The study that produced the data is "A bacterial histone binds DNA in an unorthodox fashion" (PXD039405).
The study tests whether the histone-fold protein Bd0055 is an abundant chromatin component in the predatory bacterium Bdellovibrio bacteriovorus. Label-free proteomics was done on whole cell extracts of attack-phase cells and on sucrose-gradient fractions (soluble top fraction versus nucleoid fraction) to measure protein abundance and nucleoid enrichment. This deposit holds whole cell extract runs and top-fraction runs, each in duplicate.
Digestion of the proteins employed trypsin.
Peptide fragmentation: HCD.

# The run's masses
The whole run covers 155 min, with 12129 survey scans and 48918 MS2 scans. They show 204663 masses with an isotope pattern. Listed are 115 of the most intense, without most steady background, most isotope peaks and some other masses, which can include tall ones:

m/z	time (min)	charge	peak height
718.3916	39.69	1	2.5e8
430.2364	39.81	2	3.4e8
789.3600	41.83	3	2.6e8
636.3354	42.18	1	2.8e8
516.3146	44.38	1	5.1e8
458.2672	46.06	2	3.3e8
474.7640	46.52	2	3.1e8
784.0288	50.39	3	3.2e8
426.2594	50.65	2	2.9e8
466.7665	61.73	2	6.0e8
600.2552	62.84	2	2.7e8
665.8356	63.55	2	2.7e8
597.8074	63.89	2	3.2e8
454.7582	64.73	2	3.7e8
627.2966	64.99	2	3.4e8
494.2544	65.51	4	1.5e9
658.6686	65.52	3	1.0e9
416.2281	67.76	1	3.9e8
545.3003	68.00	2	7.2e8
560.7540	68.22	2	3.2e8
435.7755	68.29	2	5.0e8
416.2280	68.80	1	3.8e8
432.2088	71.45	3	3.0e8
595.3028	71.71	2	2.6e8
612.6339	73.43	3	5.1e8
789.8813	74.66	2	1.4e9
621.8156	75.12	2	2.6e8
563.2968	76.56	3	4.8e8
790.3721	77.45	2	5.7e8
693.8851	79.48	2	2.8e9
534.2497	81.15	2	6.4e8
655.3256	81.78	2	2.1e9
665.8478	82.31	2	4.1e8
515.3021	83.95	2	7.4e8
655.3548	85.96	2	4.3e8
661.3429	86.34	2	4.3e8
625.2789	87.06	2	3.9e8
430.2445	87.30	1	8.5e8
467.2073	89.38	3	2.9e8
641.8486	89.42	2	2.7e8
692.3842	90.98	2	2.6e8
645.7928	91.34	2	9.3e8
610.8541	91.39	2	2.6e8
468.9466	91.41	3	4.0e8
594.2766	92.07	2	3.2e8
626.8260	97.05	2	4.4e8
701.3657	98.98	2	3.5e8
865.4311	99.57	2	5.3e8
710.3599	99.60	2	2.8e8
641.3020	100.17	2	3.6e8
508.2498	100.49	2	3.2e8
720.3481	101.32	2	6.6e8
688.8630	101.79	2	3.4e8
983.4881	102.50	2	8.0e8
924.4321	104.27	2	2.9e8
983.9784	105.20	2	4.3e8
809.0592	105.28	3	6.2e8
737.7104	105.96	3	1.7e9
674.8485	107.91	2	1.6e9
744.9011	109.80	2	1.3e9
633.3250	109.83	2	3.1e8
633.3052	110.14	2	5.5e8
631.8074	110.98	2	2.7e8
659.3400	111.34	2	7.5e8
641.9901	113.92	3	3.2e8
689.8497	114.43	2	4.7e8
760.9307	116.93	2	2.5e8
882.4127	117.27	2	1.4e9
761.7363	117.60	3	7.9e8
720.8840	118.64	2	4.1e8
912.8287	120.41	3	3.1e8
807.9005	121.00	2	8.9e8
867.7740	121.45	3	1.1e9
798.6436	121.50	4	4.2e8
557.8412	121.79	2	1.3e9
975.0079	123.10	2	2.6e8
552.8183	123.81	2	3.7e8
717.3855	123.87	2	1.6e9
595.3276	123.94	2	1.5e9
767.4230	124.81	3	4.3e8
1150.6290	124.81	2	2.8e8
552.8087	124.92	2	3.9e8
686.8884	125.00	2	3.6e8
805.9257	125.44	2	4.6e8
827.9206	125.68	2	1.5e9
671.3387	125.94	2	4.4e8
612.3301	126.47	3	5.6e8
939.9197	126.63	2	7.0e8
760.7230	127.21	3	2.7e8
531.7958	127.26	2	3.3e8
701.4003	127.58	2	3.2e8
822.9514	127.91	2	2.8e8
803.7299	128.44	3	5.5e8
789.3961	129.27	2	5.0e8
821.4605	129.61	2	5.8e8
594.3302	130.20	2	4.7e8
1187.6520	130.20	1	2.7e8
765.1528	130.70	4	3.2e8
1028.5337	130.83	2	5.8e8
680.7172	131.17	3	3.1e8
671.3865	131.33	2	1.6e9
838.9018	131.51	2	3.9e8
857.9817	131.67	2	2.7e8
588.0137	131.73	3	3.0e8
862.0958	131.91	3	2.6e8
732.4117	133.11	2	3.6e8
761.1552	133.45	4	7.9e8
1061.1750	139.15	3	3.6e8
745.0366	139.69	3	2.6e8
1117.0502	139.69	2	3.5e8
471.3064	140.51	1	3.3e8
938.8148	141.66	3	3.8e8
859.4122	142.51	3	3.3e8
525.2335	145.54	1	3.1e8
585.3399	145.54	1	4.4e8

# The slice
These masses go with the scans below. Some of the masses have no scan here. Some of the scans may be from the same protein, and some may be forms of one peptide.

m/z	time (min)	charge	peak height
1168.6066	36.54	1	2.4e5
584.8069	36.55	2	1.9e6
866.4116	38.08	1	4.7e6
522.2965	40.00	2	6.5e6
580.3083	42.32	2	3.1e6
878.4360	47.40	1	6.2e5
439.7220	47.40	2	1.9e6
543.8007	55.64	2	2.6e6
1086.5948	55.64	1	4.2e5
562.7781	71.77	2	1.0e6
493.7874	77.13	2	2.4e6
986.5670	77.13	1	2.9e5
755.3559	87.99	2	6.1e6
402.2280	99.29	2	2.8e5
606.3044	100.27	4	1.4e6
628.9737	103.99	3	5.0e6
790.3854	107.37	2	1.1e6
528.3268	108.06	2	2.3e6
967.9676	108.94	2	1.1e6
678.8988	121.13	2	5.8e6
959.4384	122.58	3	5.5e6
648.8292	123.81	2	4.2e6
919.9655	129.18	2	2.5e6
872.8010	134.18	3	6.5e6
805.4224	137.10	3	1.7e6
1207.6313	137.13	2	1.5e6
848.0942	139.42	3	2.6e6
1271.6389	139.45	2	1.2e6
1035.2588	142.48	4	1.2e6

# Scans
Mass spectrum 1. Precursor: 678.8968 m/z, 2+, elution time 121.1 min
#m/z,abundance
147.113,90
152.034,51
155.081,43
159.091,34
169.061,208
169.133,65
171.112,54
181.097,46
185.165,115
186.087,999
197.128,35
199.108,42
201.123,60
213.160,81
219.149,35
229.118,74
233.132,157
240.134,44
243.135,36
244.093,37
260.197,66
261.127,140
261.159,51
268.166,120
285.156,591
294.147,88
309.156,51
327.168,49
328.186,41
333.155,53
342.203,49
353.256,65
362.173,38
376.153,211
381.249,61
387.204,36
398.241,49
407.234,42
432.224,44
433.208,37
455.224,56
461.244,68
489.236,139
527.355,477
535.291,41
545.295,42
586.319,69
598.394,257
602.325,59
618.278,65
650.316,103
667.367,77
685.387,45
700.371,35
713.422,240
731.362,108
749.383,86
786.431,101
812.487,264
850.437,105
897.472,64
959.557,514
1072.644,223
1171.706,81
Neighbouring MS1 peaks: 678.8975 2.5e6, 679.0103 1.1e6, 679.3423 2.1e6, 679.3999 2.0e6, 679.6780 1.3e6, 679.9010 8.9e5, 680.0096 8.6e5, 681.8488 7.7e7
Marked peaks: y1 (147.113) | int(PG) (155.081) | b2-NH3 (169.061) | int(GL) (171.112) | int(VI-CO) (185.165) | b2 (186.087) | int(VI) (213.160) | y2 (260.197) | int(IF) (261.159) | int(PGL) (268.166) | b3 (285.156) | int(FVD) (362.173) | int(PGLI) (381.249) | b4 (398.241) | int(FVDA) (433.208) | y5 (527.355) | y6 (598.394) | y7 (713.422) | y8 (812.487) | y9 (959.557) | y10 (1072.644) | y11 (1171.706)
Interpretation: GQVIFVDAPGLIK (prob. 0.99)

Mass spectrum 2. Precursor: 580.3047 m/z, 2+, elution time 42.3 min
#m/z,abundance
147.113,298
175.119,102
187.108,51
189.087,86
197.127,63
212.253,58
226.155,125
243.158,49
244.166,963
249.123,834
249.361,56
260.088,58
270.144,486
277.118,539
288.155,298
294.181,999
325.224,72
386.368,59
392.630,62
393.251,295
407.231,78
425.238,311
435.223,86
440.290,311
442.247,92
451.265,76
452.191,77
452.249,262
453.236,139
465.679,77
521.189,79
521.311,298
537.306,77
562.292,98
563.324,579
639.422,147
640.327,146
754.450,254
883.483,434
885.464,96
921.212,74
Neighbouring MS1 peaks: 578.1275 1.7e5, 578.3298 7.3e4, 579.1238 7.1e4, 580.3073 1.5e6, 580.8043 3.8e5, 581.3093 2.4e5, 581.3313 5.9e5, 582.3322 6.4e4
Marked peaks: y1 (147.113) | int(PV) (197.127) | y2-H2O (226.155) | y2 (244.166) | a2 (249.123) | b2 (277.118) | int(PVP) (294.181) | y3-H2O (325.224) | y4 (440.290) | y8²⁺ (442.247) | b4 (521.189) | y6 (639.422) | y7 (754.450) | y8 (883.483)
Interpretation: FEEDAKPVPK (prob. 0.99)

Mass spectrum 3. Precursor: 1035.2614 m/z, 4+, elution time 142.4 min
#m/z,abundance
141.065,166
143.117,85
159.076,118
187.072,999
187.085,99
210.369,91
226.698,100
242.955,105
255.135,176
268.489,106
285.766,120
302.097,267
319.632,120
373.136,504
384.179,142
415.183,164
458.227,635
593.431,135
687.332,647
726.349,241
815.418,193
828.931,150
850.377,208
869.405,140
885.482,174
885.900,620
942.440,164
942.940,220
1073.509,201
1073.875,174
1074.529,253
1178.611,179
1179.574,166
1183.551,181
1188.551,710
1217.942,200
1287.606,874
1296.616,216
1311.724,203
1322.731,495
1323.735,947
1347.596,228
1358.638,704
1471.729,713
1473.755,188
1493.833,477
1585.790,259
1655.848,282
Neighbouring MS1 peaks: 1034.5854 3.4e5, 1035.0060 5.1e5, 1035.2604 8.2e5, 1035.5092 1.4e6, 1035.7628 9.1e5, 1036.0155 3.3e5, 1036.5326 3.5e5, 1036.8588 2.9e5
Marked peaks: a2 (159.076) | b2 (187.072) | int(DEG) (302.097) | b4 (373.136) | int(DEGL) (415.183) | y6 (687.332) | y7 (815.418) | y9 (1073.509) | y30³⁺ (1073.875) | y22²⁺ (1178.611) | y10 (1188.551) | y34³⁺ (1217.942) | y11 (1287.606) | y12 (1358.638) | y13 (1471.729) | y15 (1655.848)
Interpretation: ADEGLN[+0.9840]GFLAQEAHDVINSSDALLAIIAVDEEKPENAEK via the M+1 peak (prob. 0.75); or ADEGLNGFLAQEAHDVINSSDALLAIIAVDEEKPENAEK via the M+2 peak (prob. 0.05); or none of these (prob. 0.20)
The 1 Da shift has two readings: isotope or deamidation.

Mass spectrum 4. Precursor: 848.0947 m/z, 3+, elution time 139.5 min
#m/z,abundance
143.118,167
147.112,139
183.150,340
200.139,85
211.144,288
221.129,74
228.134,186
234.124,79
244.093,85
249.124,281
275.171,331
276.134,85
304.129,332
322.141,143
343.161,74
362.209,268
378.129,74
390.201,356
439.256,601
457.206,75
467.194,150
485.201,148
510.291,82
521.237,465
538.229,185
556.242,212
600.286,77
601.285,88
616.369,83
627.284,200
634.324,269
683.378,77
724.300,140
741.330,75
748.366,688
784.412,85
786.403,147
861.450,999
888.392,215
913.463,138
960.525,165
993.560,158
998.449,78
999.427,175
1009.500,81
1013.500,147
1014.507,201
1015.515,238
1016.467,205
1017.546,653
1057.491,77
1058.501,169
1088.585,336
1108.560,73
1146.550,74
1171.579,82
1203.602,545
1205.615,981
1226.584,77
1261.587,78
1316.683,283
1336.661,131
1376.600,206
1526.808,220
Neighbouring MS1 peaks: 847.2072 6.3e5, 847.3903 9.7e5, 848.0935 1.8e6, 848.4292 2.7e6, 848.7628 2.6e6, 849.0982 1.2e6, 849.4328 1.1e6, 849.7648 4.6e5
Marked peaks: y1 (147.112) | int(PL-CO) (183.150) | y2-H2O (200.139) | int(PL) (211.144) | int(LN) (228.134) | int(DAG) (244.093) | y3 (275.171) | int(FQ) (276.134) | b3-H2O (304.129) | b3 (322.141) | int(DAGV) (343.161) | y4 (390.201) | int(PLLD) (439.256) | a4 (457.206) | b4-H2O (467.194) | b4 (485.201) | int(PLLDA) (510.291) | y5 (521.237) | b5-H2O (538.229) | b5 (556.242) | b6 (627.284) | y6 (634.324) | b7-NH3 (724.300) | b7 (741.330) | y7 (748.366) | y8 (861.450) | b8 (888.392) | y9 (960.525) | b9-H2O (998.449) | b9-NH3 (999.427) | b9 (1016.467) | y10 (1017.546) | y11 (1088.585) | y12 (1203.602) | b11 (1226.584) | y13 (1316.683) | y15 (1526.808)
Interpretation: ASYYAANFQPLLDAGVLNIMDGAK (prob. 0.99)

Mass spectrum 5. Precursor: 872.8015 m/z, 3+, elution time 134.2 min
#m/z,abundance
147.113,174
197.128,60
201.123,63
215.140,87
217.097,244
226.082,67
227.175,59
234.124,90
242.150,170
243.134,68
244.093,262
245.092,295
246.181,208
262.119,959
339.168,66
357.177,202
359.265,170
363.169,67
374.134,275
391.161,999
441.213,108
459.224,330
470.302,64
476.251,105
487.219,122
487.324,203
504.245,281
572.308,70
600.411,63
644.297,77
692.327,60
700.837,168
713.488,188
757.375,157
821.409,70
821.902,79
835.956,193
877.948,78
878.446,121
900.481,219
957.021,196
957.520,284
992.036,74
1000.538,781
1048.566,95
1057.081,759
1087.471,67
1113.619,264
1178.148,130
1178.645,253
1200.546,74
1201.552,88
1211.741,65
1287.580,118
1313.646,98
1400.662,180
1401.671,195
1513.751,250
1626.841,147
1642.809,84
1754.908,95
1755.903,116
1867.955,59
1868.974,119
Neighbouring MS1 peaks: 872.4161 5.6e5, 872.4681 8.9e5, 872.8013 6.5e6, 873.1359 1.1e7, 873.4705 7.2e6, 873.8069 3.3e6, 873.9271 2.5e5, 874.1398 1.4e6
Marked peaks: y1 (147.113) | int(LS) (201.123) | int(EI-CO) (215.140) | int(NE-H2O) (226.082) | int(IL) (227.175) | a2 (234.124) | int(IQ) (242.150) | int(EI) (243.134) | int(NE) (244.093) | b2-NH3 (245.092) | y2 (246.181) | b2 (262.119) | int(NEI-H2O) (339.168) | int(NEI) (357.177) | y3 (359.265) | a3 (363.169) | b3-NH3 (374.134) | b3 (391.161) | y4-NH3 (470.302) | a4 (476.251) | b4-NH3 (487.219) | y4 (487.324) | b4 (504.245) | y5 (600.411) | y6 (713.488) | y14²⁺ (835.956) | y15²⁺ (900.481) | y16²⁺ (957.021) | y16²⁺ 13C (957.520) | y17²⁺ (1000.538) | y18-NH3²⁺ (1048.566) | y18²⁺ (1057.081) | y19²⁺ (1113.619) | y20²⁺ (1178.148) | y20²⁺ 13C (1178.645) | y10 (1211.741)
Interpretation: FNEILSLETNEDRINDLIQLVK (prob. 0.99)

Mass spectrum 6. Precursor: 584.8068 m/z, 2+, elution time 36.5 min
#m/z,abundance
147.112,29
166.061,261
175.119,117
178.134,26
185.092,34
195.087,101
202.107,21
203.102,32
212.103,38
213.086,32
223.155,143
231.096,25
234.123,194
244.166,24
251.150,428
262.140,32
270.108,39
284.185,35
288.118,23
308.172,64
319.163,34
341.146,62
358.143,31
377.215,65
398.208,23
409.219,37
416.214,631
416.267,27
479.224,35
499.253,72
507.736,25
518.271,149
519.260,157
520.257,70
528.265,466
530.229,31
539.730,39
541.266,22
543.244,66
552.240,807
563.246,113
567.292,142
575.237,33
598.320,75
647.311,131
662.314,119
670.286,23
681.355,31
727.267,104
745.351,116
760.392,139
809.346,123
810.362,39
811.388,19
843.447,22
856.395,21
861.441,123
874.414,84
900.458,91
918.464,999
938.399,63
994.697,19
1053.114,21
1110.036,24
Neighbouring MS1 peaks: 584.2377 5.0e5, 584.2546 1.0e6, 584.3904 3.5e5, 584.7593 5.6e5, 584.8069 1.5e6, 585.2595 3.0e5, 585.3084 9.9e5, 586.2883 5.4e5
Marked peaks: y1 (175.119) | int(HG) (195.087) | a2 (223.155) | b2 (251.150) | int(EGT-H2O) (270.108) | int(EGT) (288.118) | b3 (308.172) | b4 (409.219) | y5 (518.271) | y10-H2O²⁺ (519.260) | y10²⁺ (528.265) | y6 (647.311) | y7 (760.392) | y8 (861.441) | y9-H2O (900.458) | y9 (918.464)
Interpretation: IHGTIEGTANR (prob. 0.99)
Looks chimeric with: AGTEM[+15.9949]VM[+15.9949]PGDK, 2+, precursor 584.26. Ions: y1 (147.112) | y2 (262.140) | y3 (319.163) | y4 (416.214) | y5 (563.246) | y6 (662.314) | y8 (938.399)

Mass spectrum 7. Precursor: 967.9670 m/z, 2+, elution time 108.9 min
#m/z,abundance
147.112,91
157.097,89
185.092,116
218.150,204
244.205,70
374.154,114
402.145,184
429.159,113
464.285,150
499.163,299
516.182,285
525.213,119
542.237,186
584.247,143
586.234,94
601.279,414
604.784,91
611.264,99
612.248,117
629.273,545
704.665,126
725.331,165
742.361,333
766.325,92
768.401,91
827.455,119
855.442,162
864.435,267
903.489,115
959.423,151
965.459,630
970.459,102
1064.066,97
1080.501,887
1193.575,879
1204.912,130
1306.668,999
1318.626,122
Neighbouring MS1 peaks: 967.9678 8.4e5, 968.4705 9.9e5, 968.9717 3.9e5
Marked peaks: y1 (147.112) | a2 (157.097) | b2 (185.092) | y2 (218.150) | b4 (402.145) | y4 (464.285) | b5-NH3 (499.163) | b5 (516.182) | int(PGC[+57.0215]NI) (542.237) | a6 (601.279) | b6-H2O (611.264) | b6-NH3 (612.248) | b6 (629.273) | b7-NH3 (725.331) | b7 (742.361) | b8 (855.442) | y9 (864.435) | y10 (965.459) | b9 (970.459) | y11 (1080.501) | y12 (1193.575) | y13 (1306.668)
Interpretation: SPGC[+57.0215]NILIDTGNGGDFVAK (prob. 0.99)

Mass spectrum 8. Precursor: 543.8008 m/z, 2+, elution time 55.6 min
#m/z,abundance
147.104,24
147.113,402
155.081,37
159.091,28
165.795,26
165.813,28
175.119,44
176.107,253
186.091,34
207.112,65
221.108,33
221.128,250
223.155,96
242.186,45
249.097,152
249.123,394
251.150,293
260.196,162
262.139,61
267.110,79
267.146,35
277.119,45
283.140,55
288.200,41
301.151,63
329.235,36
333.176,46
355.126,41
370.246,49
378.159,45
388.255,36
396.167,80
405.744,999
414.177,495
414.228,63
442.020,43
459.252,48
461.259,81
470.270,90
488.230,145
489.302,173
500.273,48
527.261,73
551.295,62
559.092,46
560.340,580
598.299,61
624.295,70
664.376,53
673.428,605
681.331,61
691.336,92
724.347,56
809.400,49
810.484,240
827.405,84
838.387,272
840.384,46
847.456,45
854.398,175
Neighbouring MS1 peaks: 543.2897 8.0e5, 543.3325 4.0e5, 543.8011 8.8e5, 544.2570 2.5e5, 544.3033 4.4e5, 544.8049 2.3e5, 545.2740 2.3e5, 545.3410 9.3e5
Marked peaks: y1 (147.113) | int(HL-CO) (223.155) | y2-H2O (242.186) | int(EH-H2O) (249.097) | a2 (249.123) | int(HL) (251.150) | y2 (260.196) | int(EH) (267.110) | b2 (277.119) | int(ATQ-H2O) (283.140) | int(ATQ) (301.151) | y3-H2O (370.246) | y3 (388.255) | b3-H2O (396.167) | y7²⁺ (405.744) | b3 (414.177) | y8-H2O²⁺ (461.259) | y8²⁺ (470.270) | y4 (489.302) | b4 (527.261) | y5 (560.340) | b5 (598.299) | y6 (673.428) | b6-H2O (681.331) | b7-H2O (809.400) | y7 (810.484) | b7 (827.405)
Interpretation: FEHLATQLK (prob. 0.99)

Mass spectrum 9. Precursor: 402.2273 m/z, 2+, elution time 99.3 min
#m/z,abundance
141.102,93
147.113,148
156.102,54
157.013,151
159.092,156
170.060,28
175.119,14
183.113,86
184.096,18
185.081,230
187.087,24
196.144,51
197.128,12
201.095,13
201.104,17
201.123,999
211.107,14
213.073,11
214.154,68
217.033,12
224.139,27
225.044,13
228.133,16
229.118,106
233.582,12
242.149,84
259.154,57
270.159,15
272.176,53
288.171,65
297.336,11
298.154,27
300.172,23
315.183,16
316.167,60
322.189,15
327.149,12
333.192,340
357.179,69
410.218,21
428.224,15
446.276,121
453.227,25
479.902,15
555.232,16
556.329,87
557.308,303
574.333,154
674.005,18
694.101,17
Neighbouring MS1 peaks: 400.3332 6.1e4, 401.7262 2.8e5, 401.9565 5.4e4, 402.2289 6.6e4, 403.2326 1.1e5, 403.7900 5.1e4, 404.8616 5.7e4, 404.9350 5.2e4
Marked peaks: -
Interpretation: no confident match

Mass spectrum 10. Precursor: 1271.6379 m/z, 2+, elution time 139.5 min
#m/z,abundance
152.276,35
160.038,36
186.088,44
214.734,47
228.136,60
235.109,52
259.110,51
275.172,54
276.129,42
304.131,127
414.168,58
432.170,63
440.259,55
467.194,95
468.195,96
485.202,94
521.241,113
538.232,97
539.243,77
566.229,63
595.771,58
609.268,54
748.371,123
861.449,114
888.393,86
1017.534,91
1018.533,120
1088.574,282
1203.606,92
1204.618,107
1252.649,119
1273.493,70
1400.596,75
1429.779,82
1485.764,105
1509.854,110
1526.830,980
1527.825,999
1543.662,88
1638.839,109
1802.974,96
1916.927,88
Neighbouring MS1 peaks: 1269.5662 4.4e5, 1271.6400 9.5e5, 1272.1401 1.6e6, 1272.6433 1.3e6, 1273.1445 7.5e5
Same neutral mass as scan 4, at another charge and at about the same time. The peaks in common include scan 4's y3, y5, y7, y8, y10, y11, y12 and y15.
Marked peaks: int(AN) (186.088) | int(LN) (228.136) | int(YA) (235.109) | y3 (275.172) | b3-H2O (304.131) | int(SYY) (414.168) | b4-H2O (467.194) | b4 (485.202) | y5 (521.241) | b5-H2O (538.232) | b6-H2O (609.268) | y7 (748.371) | y8 (861.449) | b8 (888.393) | y10 (1017.534) | y11 (1088.574) | y12 (1203.606) | y12 13C (1204.618) | y14 (1429.779) | y15 (1526.830) | y15 13C (1527.825)
Interpretation: ASYYAANFQPLLDAGVLNIMDGAK (prob. 0.90)

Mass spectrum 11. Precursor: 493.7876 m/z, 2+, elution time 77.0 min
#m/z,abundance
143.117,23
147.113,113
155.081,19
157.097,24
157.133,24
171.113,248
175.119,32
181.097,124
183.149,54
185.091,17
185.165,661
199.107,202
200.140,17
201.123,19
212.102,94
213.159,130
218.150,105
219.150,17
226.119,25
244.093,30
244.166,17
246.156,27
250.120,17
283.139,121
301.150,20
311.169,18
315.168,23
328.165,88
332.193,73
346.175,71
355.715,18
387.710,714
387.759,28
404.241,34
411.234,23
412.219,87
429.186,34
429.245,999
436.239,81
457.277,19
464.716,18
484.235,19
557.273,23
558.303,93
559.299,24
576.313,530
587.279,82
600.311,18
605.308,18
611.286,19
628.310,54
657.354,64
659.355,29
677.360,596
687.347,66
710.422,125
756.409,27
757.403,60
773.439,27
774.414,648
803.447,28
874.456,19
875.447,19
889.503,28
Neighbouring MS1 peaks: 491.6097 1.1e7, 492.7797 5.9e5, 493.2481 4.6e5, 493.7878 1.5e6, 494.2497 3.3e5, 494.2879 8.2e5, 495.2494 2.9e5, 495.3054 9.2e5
Marked peaks: y1 (147.113) | int(PT-CO) (171.113) | int(PT-H2O) (181.097) | a2 (185.165) | int(PT) (199.107) | y2-H2O (200.140) | y2-NH3 (201.123) | int(PN) (212.102) | b2 (213.159) | y2 (218.150) | int(PNA) (283.139) | y3-NH3 (315.168) | int(PTF-H2O) (328.165) | y3 (332.193) | int(PTF) (346.175) | y7²⁺ (387.710) | y4-H2O (411.234) | y4-NH3 (412.219) | y4 (429.245) | int(PTFPN) (557.273) | y5 (576.313) | int(PTFPNA) (628.310) | y6-H2O (659.355) | y6 (677.360) | y7-H2O (756.409) | y7 (774.414)
Interpretation: LVPTFPNAK (prob. 0.99)

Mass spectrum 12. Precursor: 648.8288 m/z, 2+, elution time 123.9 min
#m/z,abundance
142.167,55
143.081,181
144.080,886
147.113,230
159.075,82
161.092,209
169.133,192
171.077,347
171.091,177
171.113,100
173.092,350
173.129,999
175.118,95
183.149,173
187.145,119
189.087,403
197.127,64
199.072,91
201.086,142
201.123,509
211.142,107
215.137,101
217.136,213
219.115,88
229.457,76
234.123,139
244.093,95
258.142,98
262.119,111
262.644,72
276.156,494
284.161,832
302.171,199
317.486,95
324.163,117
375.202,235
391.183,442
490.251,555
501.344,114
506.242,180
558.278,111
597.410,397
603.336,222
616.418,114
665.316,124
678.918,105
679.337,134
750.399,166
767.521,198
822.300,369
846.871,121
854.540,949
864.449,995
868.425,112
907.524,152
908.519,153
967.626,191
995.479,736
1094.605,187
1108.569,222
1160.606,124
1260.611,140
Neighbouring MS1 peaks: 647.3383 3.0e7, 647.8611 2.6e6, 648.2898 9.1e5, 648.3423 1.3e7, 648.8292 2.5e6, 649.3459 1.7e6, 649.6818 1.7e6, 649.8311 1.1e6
Marked peaks: y1 (147.113) | a2 (161.092) | b2-H2O (171.077) | b2 (189.087) | y2-H2O (258.142) | y2 (276.156) | b3-H2O (284.161) | b3 (302.171) | int(NFL) (375.202) | y3 (391.183) | y4 (490.251) | int(LMNF) (506.242) | y5 (603.336) | y6 (750.399) | y7 (864.449) | y8 (995.479) | y9 (1108.569)
Interpretation: STLMNFLVDEK (prob. 0.99)
Looks chimeric with: AGDSLSGLPLLVR, 2+, precursor 649.38. Ions: y1 (175.118) | b3 (244.093) | y5 (597.410) | y8 (854.540) | y9 (967.626)

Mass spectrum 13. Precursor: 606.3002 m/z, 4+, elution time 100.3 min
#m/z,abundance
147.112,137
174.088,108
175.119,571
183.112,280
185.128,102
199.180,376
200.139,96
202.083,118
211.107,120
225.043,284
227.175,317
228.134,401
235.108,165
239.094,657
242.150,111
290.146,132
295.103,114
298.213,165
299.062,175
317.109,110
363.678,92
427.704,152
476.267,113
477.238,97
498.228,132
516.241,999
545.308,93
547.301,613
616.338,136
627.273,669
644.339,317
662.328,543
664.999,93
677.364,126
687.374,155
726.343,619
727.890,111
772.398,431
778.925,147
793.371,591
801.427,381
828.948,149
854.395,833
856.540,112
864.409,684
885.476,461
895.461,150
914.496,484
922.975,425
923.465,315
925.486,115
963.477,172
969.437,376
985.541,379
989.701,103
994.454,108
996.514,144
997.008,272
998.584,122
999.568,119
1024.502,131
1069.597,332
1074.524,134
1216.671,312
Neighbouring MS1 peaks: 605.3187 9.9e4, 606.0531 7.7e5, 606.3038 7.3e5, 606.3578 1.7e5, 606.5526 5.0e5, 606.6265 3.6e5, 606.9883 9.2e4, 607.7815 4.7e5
Marked peaks: y1 (175.119) | a2 (200.139) | b2-NH3 (211.107) | b2 (228.134) | y2 (290.146) | int(AIL) (298.213) | int(NSD) (317.109) | y4-H2O (498.228) | y4 (516.241) | y5 (644.339) | y11²⁺ (677.364) | y12²⁺ (727.890) | y6 (772.398) | y14²⁺ (828.948) | y7 (885.476) | y16²⁺ (922.975) | y17²⁺ (996.514) | y17²⁺ 13C (997.008) | y9 (1069.597) | y10 (1216.671)
Interpretation: INSDFGMTTTHFAILQKPEDR via the M+1 peak (prob. 0.98)

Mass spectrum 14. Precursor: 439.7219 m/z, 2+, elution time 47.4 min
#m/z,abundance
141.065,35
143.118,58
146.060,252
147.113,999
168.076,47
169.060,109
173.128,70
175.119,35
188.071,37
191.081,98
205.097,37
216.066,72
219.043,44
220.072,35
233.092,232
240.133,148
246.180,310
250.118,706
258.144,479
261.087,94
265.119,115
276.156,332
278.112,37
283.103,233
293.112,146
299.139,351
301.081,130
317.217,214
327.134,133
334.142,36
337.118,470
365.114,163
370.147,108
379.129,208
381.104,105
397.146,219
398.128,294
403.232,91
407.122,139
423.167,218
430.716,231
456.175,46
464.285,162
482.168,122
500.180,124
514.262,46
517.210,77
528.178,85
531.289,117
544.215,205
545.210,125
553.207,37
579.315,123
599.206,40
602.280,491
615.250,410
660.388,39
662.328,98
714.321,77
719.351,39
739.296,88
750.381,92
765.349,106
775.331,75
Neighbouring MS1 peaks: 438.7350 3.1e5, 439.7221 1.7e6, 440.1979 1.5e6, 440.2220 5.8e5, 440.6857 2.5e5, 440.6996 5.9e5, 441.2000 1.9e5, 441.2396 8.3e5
Marked peaks: y1 (147.113) | b2-H2O (168.076) | b2-NH3 (169.060) | y2 (246.180) | b3-NH3 (283.103) | y3 (317.217) | b4-H2O (397.146) | b4-NH3 (398.128) | prec-H2O²⁺ (430.716) | y4 (464.285) | b5-H2O (544.215) | y5 (579.315) | b6-H2O (615.250) | b7-H2O (714.321) | y7 (750.381)
Interpretation: QGNDFAVK (prob. 0.99)

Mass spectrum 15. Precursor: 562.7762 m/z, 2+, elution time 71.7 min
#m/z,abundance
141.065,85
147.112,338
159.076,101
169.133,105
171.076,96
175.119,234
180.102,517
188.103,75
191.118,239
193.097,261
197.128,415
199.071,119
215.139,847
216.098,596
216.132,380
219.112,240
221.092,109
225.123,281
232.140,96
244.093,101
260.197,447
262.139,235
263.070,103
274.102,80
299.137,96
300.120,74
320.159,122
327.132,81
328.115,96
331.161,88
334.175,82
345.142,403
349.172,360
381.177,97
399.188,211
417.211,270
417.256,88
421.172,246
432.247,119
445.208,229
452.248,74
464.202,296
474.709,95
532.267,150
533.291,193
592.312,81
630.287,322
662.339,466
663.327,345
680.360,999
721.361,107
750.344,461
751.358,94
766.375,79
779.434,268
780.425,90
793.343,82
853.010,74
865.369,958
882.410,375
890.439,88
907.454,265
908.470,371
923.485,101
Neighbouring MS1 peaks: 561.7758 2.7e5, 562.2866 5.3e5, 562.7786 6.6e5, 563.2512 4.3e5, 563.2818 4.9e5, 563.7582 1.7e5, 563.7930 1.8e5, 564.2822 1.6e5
Marked peaks: a2 (215.139) | b2-H2O (225.123) | y2 (262.139) | int(GYV) (320.159) | y3-H2O (331.161) | int(LGY) (334.175) | y3 (349.172) | b4-H2O (445.208) | y4 (464.202) | y6 (662.339) | y8 (882.410)
Interpretation: ELGYVVDSKD (prob. 0.99)
Looks chimeric with: TNEVFTGDIK, 2+, precursor 562.29. Ions: y1 (147.112) | b2 (216.098) | y2 (260.197) | b3 (345.142) | y4 (432.247) | y5 (533.291) | y6 (680.360) | y7 (779.434) | y8 (908.470)

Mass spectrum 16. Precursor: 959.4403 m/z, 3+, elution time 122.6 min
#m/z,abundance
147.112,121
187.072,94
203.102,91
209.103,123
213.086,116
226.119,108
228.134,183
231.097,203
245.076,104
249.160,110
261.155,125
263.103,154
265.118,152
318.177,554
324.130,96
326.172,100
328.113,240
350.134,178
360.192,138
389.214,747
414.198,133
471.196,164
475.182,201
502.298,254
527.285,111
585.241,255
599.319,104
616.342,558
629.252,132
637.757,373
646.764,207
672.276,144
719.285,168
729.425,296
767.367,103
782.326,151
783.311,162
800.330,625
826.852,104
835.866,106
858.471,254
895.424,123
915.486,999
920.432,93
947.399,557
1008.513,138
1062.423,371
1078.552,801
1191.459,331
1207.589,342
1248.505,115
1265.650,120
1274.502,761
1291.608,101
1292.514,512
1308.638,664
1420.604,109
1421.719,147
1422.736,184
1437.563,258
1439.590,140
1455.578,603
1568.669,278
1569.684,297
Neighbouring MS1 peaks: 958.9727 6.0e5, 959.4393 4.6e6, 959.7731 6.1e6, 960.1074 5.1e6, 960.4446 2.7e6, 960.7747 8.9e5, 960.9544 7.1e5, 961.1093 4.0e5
Marked peaks: y1 (147.112) | int(AD) (187.072) | int(ET-CO) (203.102) | b2 (209.103) | int(ET-H2O) (213.086) | int(IN) (228.134) | int(ET) (231.097) | int(DE) (245.076) | y2 (261.155) | int(DF) (263.103) | int(TY) (265.118) | y3 (318.177) | b3 (324.130) | int(EYG) (350.134) | y4 (389.214) | int(GEIN) (414.198) | b4 (471.196) | y5 (502.298) | b5 (585.241) | y6-NH3 (599.319) | y6 (616.342) | b11-H2O²⁺ (637.757) | b11²⁺ (646.764) | b6 (672.276) | b12-H2O²⁺ (719.285) | y7 (729.425) | b7-H2O (782.326) | b7-NH3 (783.311) | b7 (800.330) | b14-NH3²⁺ (826.852) | y8 (858.471) | y9 (915.486) | b8 (947.399) | b9 (1062.423) | y10 (1078.552) | b10 (1191.459) | y11 (1207.589) | b11-H2O (1274.502) | y12-NH3 (1291.608) | b11 (1292.514) | y12 (1308.638) | y13 (1421.719) | b12-H2O (1437.563) | b12 (1455.578) | b13 (1568.669) | b13 13C (1569.684)
Interpretation: HADFNSQFDETYITEYGEINIAGNK (prob. 0.99)

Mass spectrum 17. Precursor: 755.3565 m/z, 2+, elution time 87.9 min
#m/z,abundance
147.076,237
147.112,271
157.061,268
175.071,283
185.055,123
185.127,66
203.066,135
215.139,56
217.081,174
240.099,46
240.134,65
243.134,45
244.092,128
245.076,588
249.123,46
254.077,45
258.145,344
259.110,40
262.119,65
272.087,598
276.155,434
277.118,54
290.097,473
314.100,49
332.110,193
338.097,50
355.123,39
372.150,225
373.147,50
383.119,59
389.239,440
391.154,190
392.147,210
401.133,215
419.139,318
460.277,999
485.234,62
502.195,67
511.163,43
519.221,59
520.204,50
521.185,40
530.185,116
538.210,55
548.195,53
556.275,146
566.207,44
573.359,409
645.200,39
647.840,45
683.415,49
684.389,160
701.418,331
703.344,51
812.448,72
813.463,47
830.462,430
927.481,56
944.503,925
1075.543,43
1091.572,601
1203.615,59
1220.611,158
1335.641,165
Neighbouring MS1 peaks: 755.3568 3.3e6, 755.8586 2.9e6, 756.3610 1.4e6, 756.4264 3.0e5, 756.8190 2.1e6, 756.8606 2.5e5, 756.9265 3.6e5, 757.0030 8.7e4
Marked peaks: a2 (147.076) | y1 (147.112) | b2-H2O (157.061) | b2 (175.071) | int(SD-H2O) (185.055) | int(IA) (185.127) | int(SD) (203.066) | int(LE-CO) (215.139) | int(DE-CO) (217.081) | int(LE) (243.134) | int(NE) (244.092) | int(DE) (245.076) | int(EF-CO) (249.123) | y2-H2O (258.145) | int(EF-H2O) (259.110) | int(FN) (262.119) | b3-H2O (272.087) | y2 (276.155) | int(EF) (277.118) | b3 (290.097) | int(SDE-H2O) (314.100) | int(SDE) (332.110) | int(NEQ) (372.150) | y3 (389.239) | int(DEF) (392.147) | b4-H2O (401.133) | b4 (419.139) | y4 (460.277) | int(NEQI) (485.234) | int(FNEQ) (519.221) | int(EFNE) (520.204) | a5 (538.210) | b5-H2O (548.195) | b5 (566.207) | y5 (573.359) | y6-NH3 (684.389) | y6 (701.418) | y7-H2O (812.448) | y7 (830.462) | y8-NH3 (927.481) | y8 (944.503) | y9 (1091.572) | y10 (1220.611) | y11 (1335.641)
Interpretation: SSDEFNEQIALEK (prob. 0.99)

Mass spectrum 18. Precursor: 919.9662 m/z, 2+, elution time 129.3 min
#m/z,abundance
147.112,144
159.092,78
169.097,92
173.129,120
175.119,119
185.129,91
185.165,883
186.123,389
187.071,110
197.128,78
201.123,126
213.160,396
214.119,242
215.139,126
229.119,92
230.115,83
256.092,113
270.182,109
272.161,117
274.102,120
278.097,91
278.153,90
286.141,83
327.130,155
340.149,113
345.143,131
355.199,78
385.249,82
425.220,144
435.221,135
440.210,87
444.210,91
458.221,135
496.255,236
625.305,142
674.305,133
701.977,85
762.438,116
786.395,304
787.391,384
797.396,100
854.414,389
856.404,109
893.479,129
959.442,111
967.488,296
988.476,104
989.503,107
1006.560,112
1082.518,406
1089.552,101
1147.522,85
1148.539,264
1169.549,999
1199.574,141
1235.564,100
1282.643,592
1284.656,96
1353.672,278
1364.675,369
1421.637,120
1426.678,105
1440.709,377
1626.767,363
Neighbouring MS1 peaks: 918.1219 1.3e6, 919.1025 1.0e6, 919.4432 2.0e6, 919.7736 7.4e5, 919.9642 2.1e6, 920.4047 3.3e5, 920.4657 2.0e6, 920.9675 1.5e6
Marked peaks: y1 (147.112) | int(LS-CO) (173.129) | int(AL) (185.129) | a2 (185.165) | int(GE) (187.071) | int(LT-H2O) (197.128) | int(LS) (201.123) | b2 (213.160) | int(LT) (215.139) | int(DL) (229.119) | int(TQ) (230.115) | int(GES-H2O) (256.092) | b3 (270.182) | int(SAL) (272.161) | int(GES) (274.102) | y2 (278.153) | int(VGE) (286.141) | int(GESA) (345.143) | y3 (425.220) | int(DLTQ) (458.221) | y4 (496.255) | y5 (625.305) | y7 (854.414) | y8 (967.488) | y9 (1082.518) | y10 (1169.549) | y11 (1282.643) | y12 (1353.672) | y13 (1440.709) | y15 (1626.767)
Interpretation: LVGESALSDLTQEAFMK (prob. 0.99)

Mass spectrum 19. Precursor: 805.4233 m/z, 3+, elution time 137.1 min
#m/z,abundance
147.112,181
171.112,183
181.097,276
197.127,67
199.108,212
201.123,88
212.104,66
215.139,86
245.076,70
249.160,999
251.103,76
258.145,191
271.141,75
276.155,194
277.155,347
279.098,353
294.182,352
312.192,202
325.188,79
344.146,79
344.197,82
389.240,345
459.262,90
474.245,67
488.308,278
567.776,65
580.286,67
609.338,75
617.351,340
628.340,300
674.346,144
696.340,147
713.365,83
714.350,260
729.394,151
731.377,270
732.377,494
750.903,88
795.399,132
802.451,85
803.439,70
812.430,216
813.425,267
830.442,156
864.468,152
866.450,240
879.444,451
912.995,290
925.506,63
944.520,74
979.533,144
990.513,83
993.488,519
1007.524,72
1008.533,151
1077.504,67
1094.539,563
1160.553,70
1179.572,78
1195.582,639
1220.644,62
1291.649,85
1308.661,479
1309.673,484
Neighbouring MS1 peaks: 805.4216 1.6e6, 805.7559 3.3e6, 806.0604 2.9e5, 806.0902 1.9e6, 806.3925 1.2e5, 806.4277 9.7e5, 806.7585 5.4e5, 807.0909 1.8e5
Marked peaks: y1 (147.112) | int(PT-CO) (171.112) | int(PT-H2O) (181.097) | int(TI-H2O) (197.127) | int(PT) (199.108) | int(TI) (215.139) | int(DE) (245.076) | a2 (249.160) | y2-H2O (258.145) | int(NGV) (271.141) | y2 (276.155) | b2 (277.155) | int(LPT-H2O) (294.182) | int(LPT) (312.192) | int(DEV) (344.146) | y3 (389.240) | int(PTIF) (459.262) | y4 (488.308) | y5 (617.351) | int(PTIFTN) (674.346) | y6 (732.377) | y7 (879.444) | y8 (993.488) | b9 (1007.524) | y9-NH3 (1077.504) | y9 (1094.539) | y10 (1195.582) | y11-NH3 (1291.649) | y11 (1308.661) | y11 13C (1309.673)
Interpretation: YLPTIFTNGVITTNFDEVLEK (prob. 0.99)

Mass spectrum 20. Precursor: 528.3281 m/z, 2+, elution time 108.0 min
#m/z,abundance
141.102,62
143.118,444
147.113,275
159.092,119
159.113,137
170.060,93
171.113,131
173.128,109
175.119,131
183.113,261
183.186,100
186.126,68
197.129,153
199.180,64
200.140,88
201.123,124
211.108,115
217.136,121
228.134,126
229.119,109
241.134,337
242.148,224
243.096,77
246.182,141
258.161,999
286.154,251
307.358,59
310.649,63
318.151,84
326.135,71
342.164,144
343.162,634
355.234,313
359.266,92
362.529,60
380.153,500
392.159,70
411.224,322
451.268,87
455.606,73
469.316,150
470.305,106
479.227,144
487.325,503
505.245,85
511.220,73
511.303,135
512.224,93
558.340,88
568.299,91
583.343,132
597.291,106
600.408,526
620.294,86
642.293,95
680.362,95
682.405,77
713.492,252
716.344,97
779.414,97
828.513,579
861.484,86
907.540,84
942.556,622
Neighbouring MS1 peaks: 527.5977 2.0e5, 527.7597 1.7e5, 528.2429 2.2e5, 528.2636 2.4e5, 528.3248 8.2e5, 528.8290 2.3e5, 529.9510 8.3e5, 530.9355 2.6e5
Against scan 5, this peptide measures about 1560.74 Da lighter. Recurring here: scan 5's y1, y2, y3, y4, y5 and y6.
Marked peaks: y1 (147.113) | a2 (200.140) | b2-NH3 (211.108) | b2 (228.134) | y2 (246.182) | b3-NH3 (326.135) | b3 (343.162) | int(LIQ) (355.234) | y3 (359.266) | y4-H2O (469.316) | y4 (487.325) | y5 (600.408) | b6-NH3 (680.362) | y6 (713.492) | y7 (828.513) | y8 (942.556)
Interpretation: INDLIQLVK (prob. 0.99)

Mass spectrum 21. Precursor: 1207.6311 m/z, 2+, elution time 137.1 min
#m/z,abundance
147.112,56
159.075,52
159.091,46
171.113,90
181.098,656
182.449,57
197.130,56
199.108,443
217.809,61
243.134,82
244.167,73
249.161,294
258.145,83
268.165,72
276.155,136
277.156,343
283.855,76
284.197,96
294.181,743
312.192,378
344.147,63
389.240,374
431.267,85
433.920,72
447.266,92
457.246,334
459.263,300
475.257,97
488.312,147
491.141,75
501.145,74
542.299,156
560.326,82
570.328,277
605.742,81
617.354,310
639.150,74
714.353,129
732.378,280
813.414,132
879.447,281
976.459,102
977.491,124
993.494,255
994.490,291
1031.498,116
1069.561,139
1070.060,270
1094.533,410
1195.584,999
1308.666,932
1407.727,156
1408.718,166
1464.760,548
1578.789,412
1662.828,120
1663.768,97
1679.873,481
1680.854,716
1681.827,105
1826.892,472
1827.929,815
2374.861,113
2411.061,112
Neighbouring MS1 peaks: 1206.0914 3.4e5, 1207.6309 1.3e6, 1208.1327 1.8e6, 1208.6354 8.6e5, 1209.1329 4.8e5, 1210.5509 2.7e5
Same neutral mass as scan 19, at another charge and at about the same time. Recurring here: that scan's y4, y5, y6, y7, y8, y9, y10 and y11.
Marked peaks: y1 (147.112) | int(PT-CO) (171.113) | int(PT-H2O) (181.098) | int(PT) (199.108) | int(LE) (243.134) | a2 (249.161) | y2-H2O (258.145) | y2 (276.155) | b2 (277.156) | int(LPT-H2O) (294.181) | int(LPT) (312.192) | int(DEV) (344.147) | y3 (389.240) | b4-H2O (457.246) | int(PTIF) (459.263) | b4 (475.257) | y4 (488.312) | b5-H2O (570.328) | y5 (617.354) | y6-H2O (714.353) | y6 (732.378) | y7 (879.447) | y8-NH3 (976.459) | y8 (993.494) | y8 13C (994.490) | y19²⁺ (1069.561) | y19²⁺ 13C (1070.060) | y9 (1094.533) | y10 (1195.584) | y11 (1308.666) | y12 (1407.727) | y13 (1464.760) | y14 (1578.789) | y15-NH3 (1662.828) | y15 (1679.873) | y16 (1826.892)
Interpretation: YLPTIFTNGVITTNFDEVLEK (prob. 0.99)

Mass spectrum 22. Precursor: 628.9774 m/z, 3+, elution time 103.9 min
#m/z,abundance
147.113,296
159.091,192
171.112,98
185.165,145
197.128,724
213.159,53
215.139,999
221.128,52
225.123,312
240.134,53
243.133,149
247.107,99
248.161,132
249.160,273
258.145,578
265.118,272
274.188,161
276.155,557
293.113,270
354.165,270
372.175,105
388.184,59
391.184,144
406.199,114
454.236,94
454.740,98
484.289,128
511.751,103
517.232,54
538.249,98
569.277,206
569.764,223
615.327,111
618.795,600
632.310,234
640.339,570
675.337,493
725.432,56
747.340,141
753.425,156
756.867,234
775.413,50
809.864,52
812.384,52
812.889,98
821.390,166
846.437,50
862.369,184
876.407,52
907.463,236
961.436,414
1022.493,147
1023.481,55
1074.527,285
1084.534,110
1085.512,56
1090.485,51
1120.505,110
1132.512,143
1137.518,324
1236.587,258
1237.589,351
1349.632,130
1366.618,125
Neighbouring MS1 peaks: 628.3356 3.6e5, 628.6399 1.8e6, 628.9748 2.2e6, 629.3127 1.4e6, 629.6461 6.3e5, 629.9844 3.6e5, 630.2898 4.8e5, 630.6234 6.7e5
Marked peaks: y1 (147.113) | int(LV-CO) (185.165) | int(LV) (213.159) | a2 (215.139) | b2-H2O (225.123) | b2 (243.133) | y2-H2O (258.145) | int(EY-CO) (265.118) | y2 (276.155) | int(EY) (293.113) | b3-H2O (354.165) | b3 (372.175) | int(IEY-H2O) (388.184) | y3 (391.184) | int(IEY) (406.199) | y7²⁺ (454.236) | y7²⁺ 13C (454.740) | y8²⁺ (511.751) | b4-H2O (517.232) | y4 (538.249) | y10²⁺ (618.795) | y11²⁺ (675.337) | y12²⁺ (756.867) | y6-H2O (775.413) | y13-H2O²⁺ (812.384) | y13-NH3²⁺ (812.889) | y13²⁺ (821.390) | y7 (907.463) | y8 (1022.493) | y9-NH3 (1120.505) | y9 (1137.518) | y10 (1236.587) | y10 13C (1237.589)
Interpretation: EIEYLVDDNRVFDEK via the M+1 peak (prob. 0.90)

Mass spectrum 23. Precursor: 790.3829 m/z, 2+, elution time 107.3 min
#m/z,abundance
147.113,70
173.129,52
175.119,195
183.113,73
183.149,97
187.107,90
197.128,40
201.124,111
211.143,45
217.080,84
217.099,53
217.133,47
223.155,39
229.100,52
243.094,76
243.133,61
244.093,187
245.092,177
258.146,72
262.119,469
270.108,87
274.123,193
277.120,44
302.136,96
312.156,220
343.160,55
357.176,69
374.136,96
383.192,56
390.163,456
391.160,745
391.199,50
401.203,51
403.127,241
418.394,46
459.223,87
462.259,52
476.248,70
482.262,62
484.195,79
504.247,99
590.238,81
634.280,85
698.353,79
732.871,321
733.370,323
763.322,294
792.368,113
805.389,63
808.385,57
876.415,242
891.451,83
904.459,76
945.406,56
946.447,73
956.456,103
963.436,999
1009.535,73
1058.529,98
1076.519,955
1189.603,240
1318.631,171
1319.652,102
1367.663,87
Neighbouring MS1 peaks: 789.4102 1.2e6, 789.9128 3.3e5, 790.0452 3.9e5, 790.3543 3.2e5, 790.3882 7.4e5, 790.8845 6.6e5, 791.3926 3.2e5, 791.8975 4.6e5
Compared with scan 5, the neutral mass is about 1036.63 Da lighter. Recurring here: that scan's b2, b3 and b4.
Marked peaks: int(LS-CO) (173.129) | y1 (175.119) | int(LS-H2O) (183.113) | int(LS) (201.124) | int(EI) (243.133) | int(NE) (244.093) | b2-NH3 (245.092) | b2 (262.119) | int(NEI) (357.176) | b3-NH3 (374.136) | b3 (391.160) | a4 (476.248) | b4 (504.247) | y5 (634.280) | y6 (763.322) | y7 (876.415) | y8 (963.436) | y9-H2O (1058.529) | y9 (1076.519) | y10 (1189.603) | y11 (1318.631)
Interpretation: FNEILSLETNEDR (prob. 0.99)

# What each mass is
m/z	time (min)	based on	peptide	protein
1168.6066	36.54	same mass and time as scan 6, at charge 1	IHGTIEGTANR	Uncharacterized protein (Q6MH60)
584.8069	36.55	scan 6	IHGTIEGTANR	Uncharacterized protein (Q6MH60)
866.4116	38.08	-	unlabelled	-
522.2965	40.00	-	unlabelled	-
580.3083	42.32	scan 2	FEEDAKPVPK	era
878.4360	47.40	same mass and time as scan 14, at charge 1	QGNDFAVK	Putative metal-dependent hydrolase (Q6MJ87)
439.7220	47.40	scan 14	QGNDFAVK	Putative metal-dependent hydrolase (Q6MJ87)
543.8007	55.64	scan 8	FEHLATQLK	Uncharacterized protein (Q6MH60)
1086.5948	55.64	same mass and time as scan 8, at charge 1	FEHLATQLK	Uncharacterized protein (Q6MH60)
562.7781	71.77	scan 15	ELGYVVDSKD	era
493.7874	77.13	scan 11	LVPTFPNAK	Putative metal-dependent hydrolase (Q6MJ87)
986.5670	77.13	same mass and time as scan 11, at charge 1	LVPTFPNAK	Putative metal-dependent hydrolase (Q6MJ87)
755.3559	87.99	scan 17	SSDEFNEQIALEK	Uncharacterized protein (Q6MH60)
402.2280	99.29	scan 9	unlabelled	-
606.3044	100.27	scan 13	INSDFGMTTTHFAILQKPEDR via the M+1 peak	Uncharacterized protein (Q6MH60)
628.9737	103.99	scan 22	EIEYLVDDNRVFDEK via the M+1 peak	Uncharacterized protein (Q6MJT8)
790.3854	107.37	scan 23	FNEILSLETNEDR	Uncharacterized protein (Q6MH60)
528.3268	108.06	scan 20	INDLIQLVK	Uncharacterized protein (Q6MH60)
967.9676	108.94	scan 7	SPGC[+57.0215]NILIDTGNGGDFVAK	Putative metal-dependent hydrolase (Q6MJ87)
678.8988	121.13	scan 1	GQVIFVDAPGLIK	era
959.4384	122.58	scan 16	HADFNSQFDETYITEYGEINIAGNK	Uncharacterized protein (Q6MH60)
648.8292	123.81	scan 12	STLMNFLVDEK	era
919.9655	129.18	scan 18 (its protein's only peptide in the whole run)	LVGESALSDLTQEAFMK	rpoE (rests on one peptide)
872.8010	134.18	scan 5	FNEILSLETNEDRINDLIQLVK	Uncharacterized protein (Q6MH60)
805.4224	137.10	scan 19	YLPTIFTNGVITTNFDEVLEK	Uncharacterized protein (Q6MH60)
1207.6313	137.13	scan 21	YLPTIFTNGVITTNFDEVLEK	Uncharacterized protein (Q6MH60)
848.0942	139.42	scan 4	ASYYAANFQPLLDAGVLNIMDGAK	Putative metal-dependent hydrolase (Q6MJ87)
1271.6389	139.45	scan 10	ASYYAANFQPLLDAGVLNIMDGAK	Putative metal-dependent hydrolase (Q6MJ87)
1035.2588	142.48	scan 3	ADEGLN[+0.9840]GFLAQEAHDVINSSDALLAIIAVDEEKPENAEK via the M+1 peak (uncertain)	era, if the peptide is right

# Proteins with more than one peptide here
- Scans 1, 2, 12 and 15: 4 peptides of GTPase Era (era, Q6MLR4). These scans cover residues 19-29, 53-65, 221-230 and 294-303 of its 303 residues. Scan 3 may belong here too.
- Scans 4, 7, 10, 11 and 14: 4 peptides of Putative metal-dependent hydrolase (Bd2896, Q6MJ87). These scans cover residues 48-66, 126-134, 154-177 and 270-277 of its 282 residues.
- Scans 5, 6, 8, 13, 16, 17, 19, 20, 21 and 23: 9 peptides of Uncharacterized protein (Bd3697, Q6MH60). These scans cover residues 33-54, 61-85, 112-133, 217-237, 267-277 and 332-352 of its 395 residues.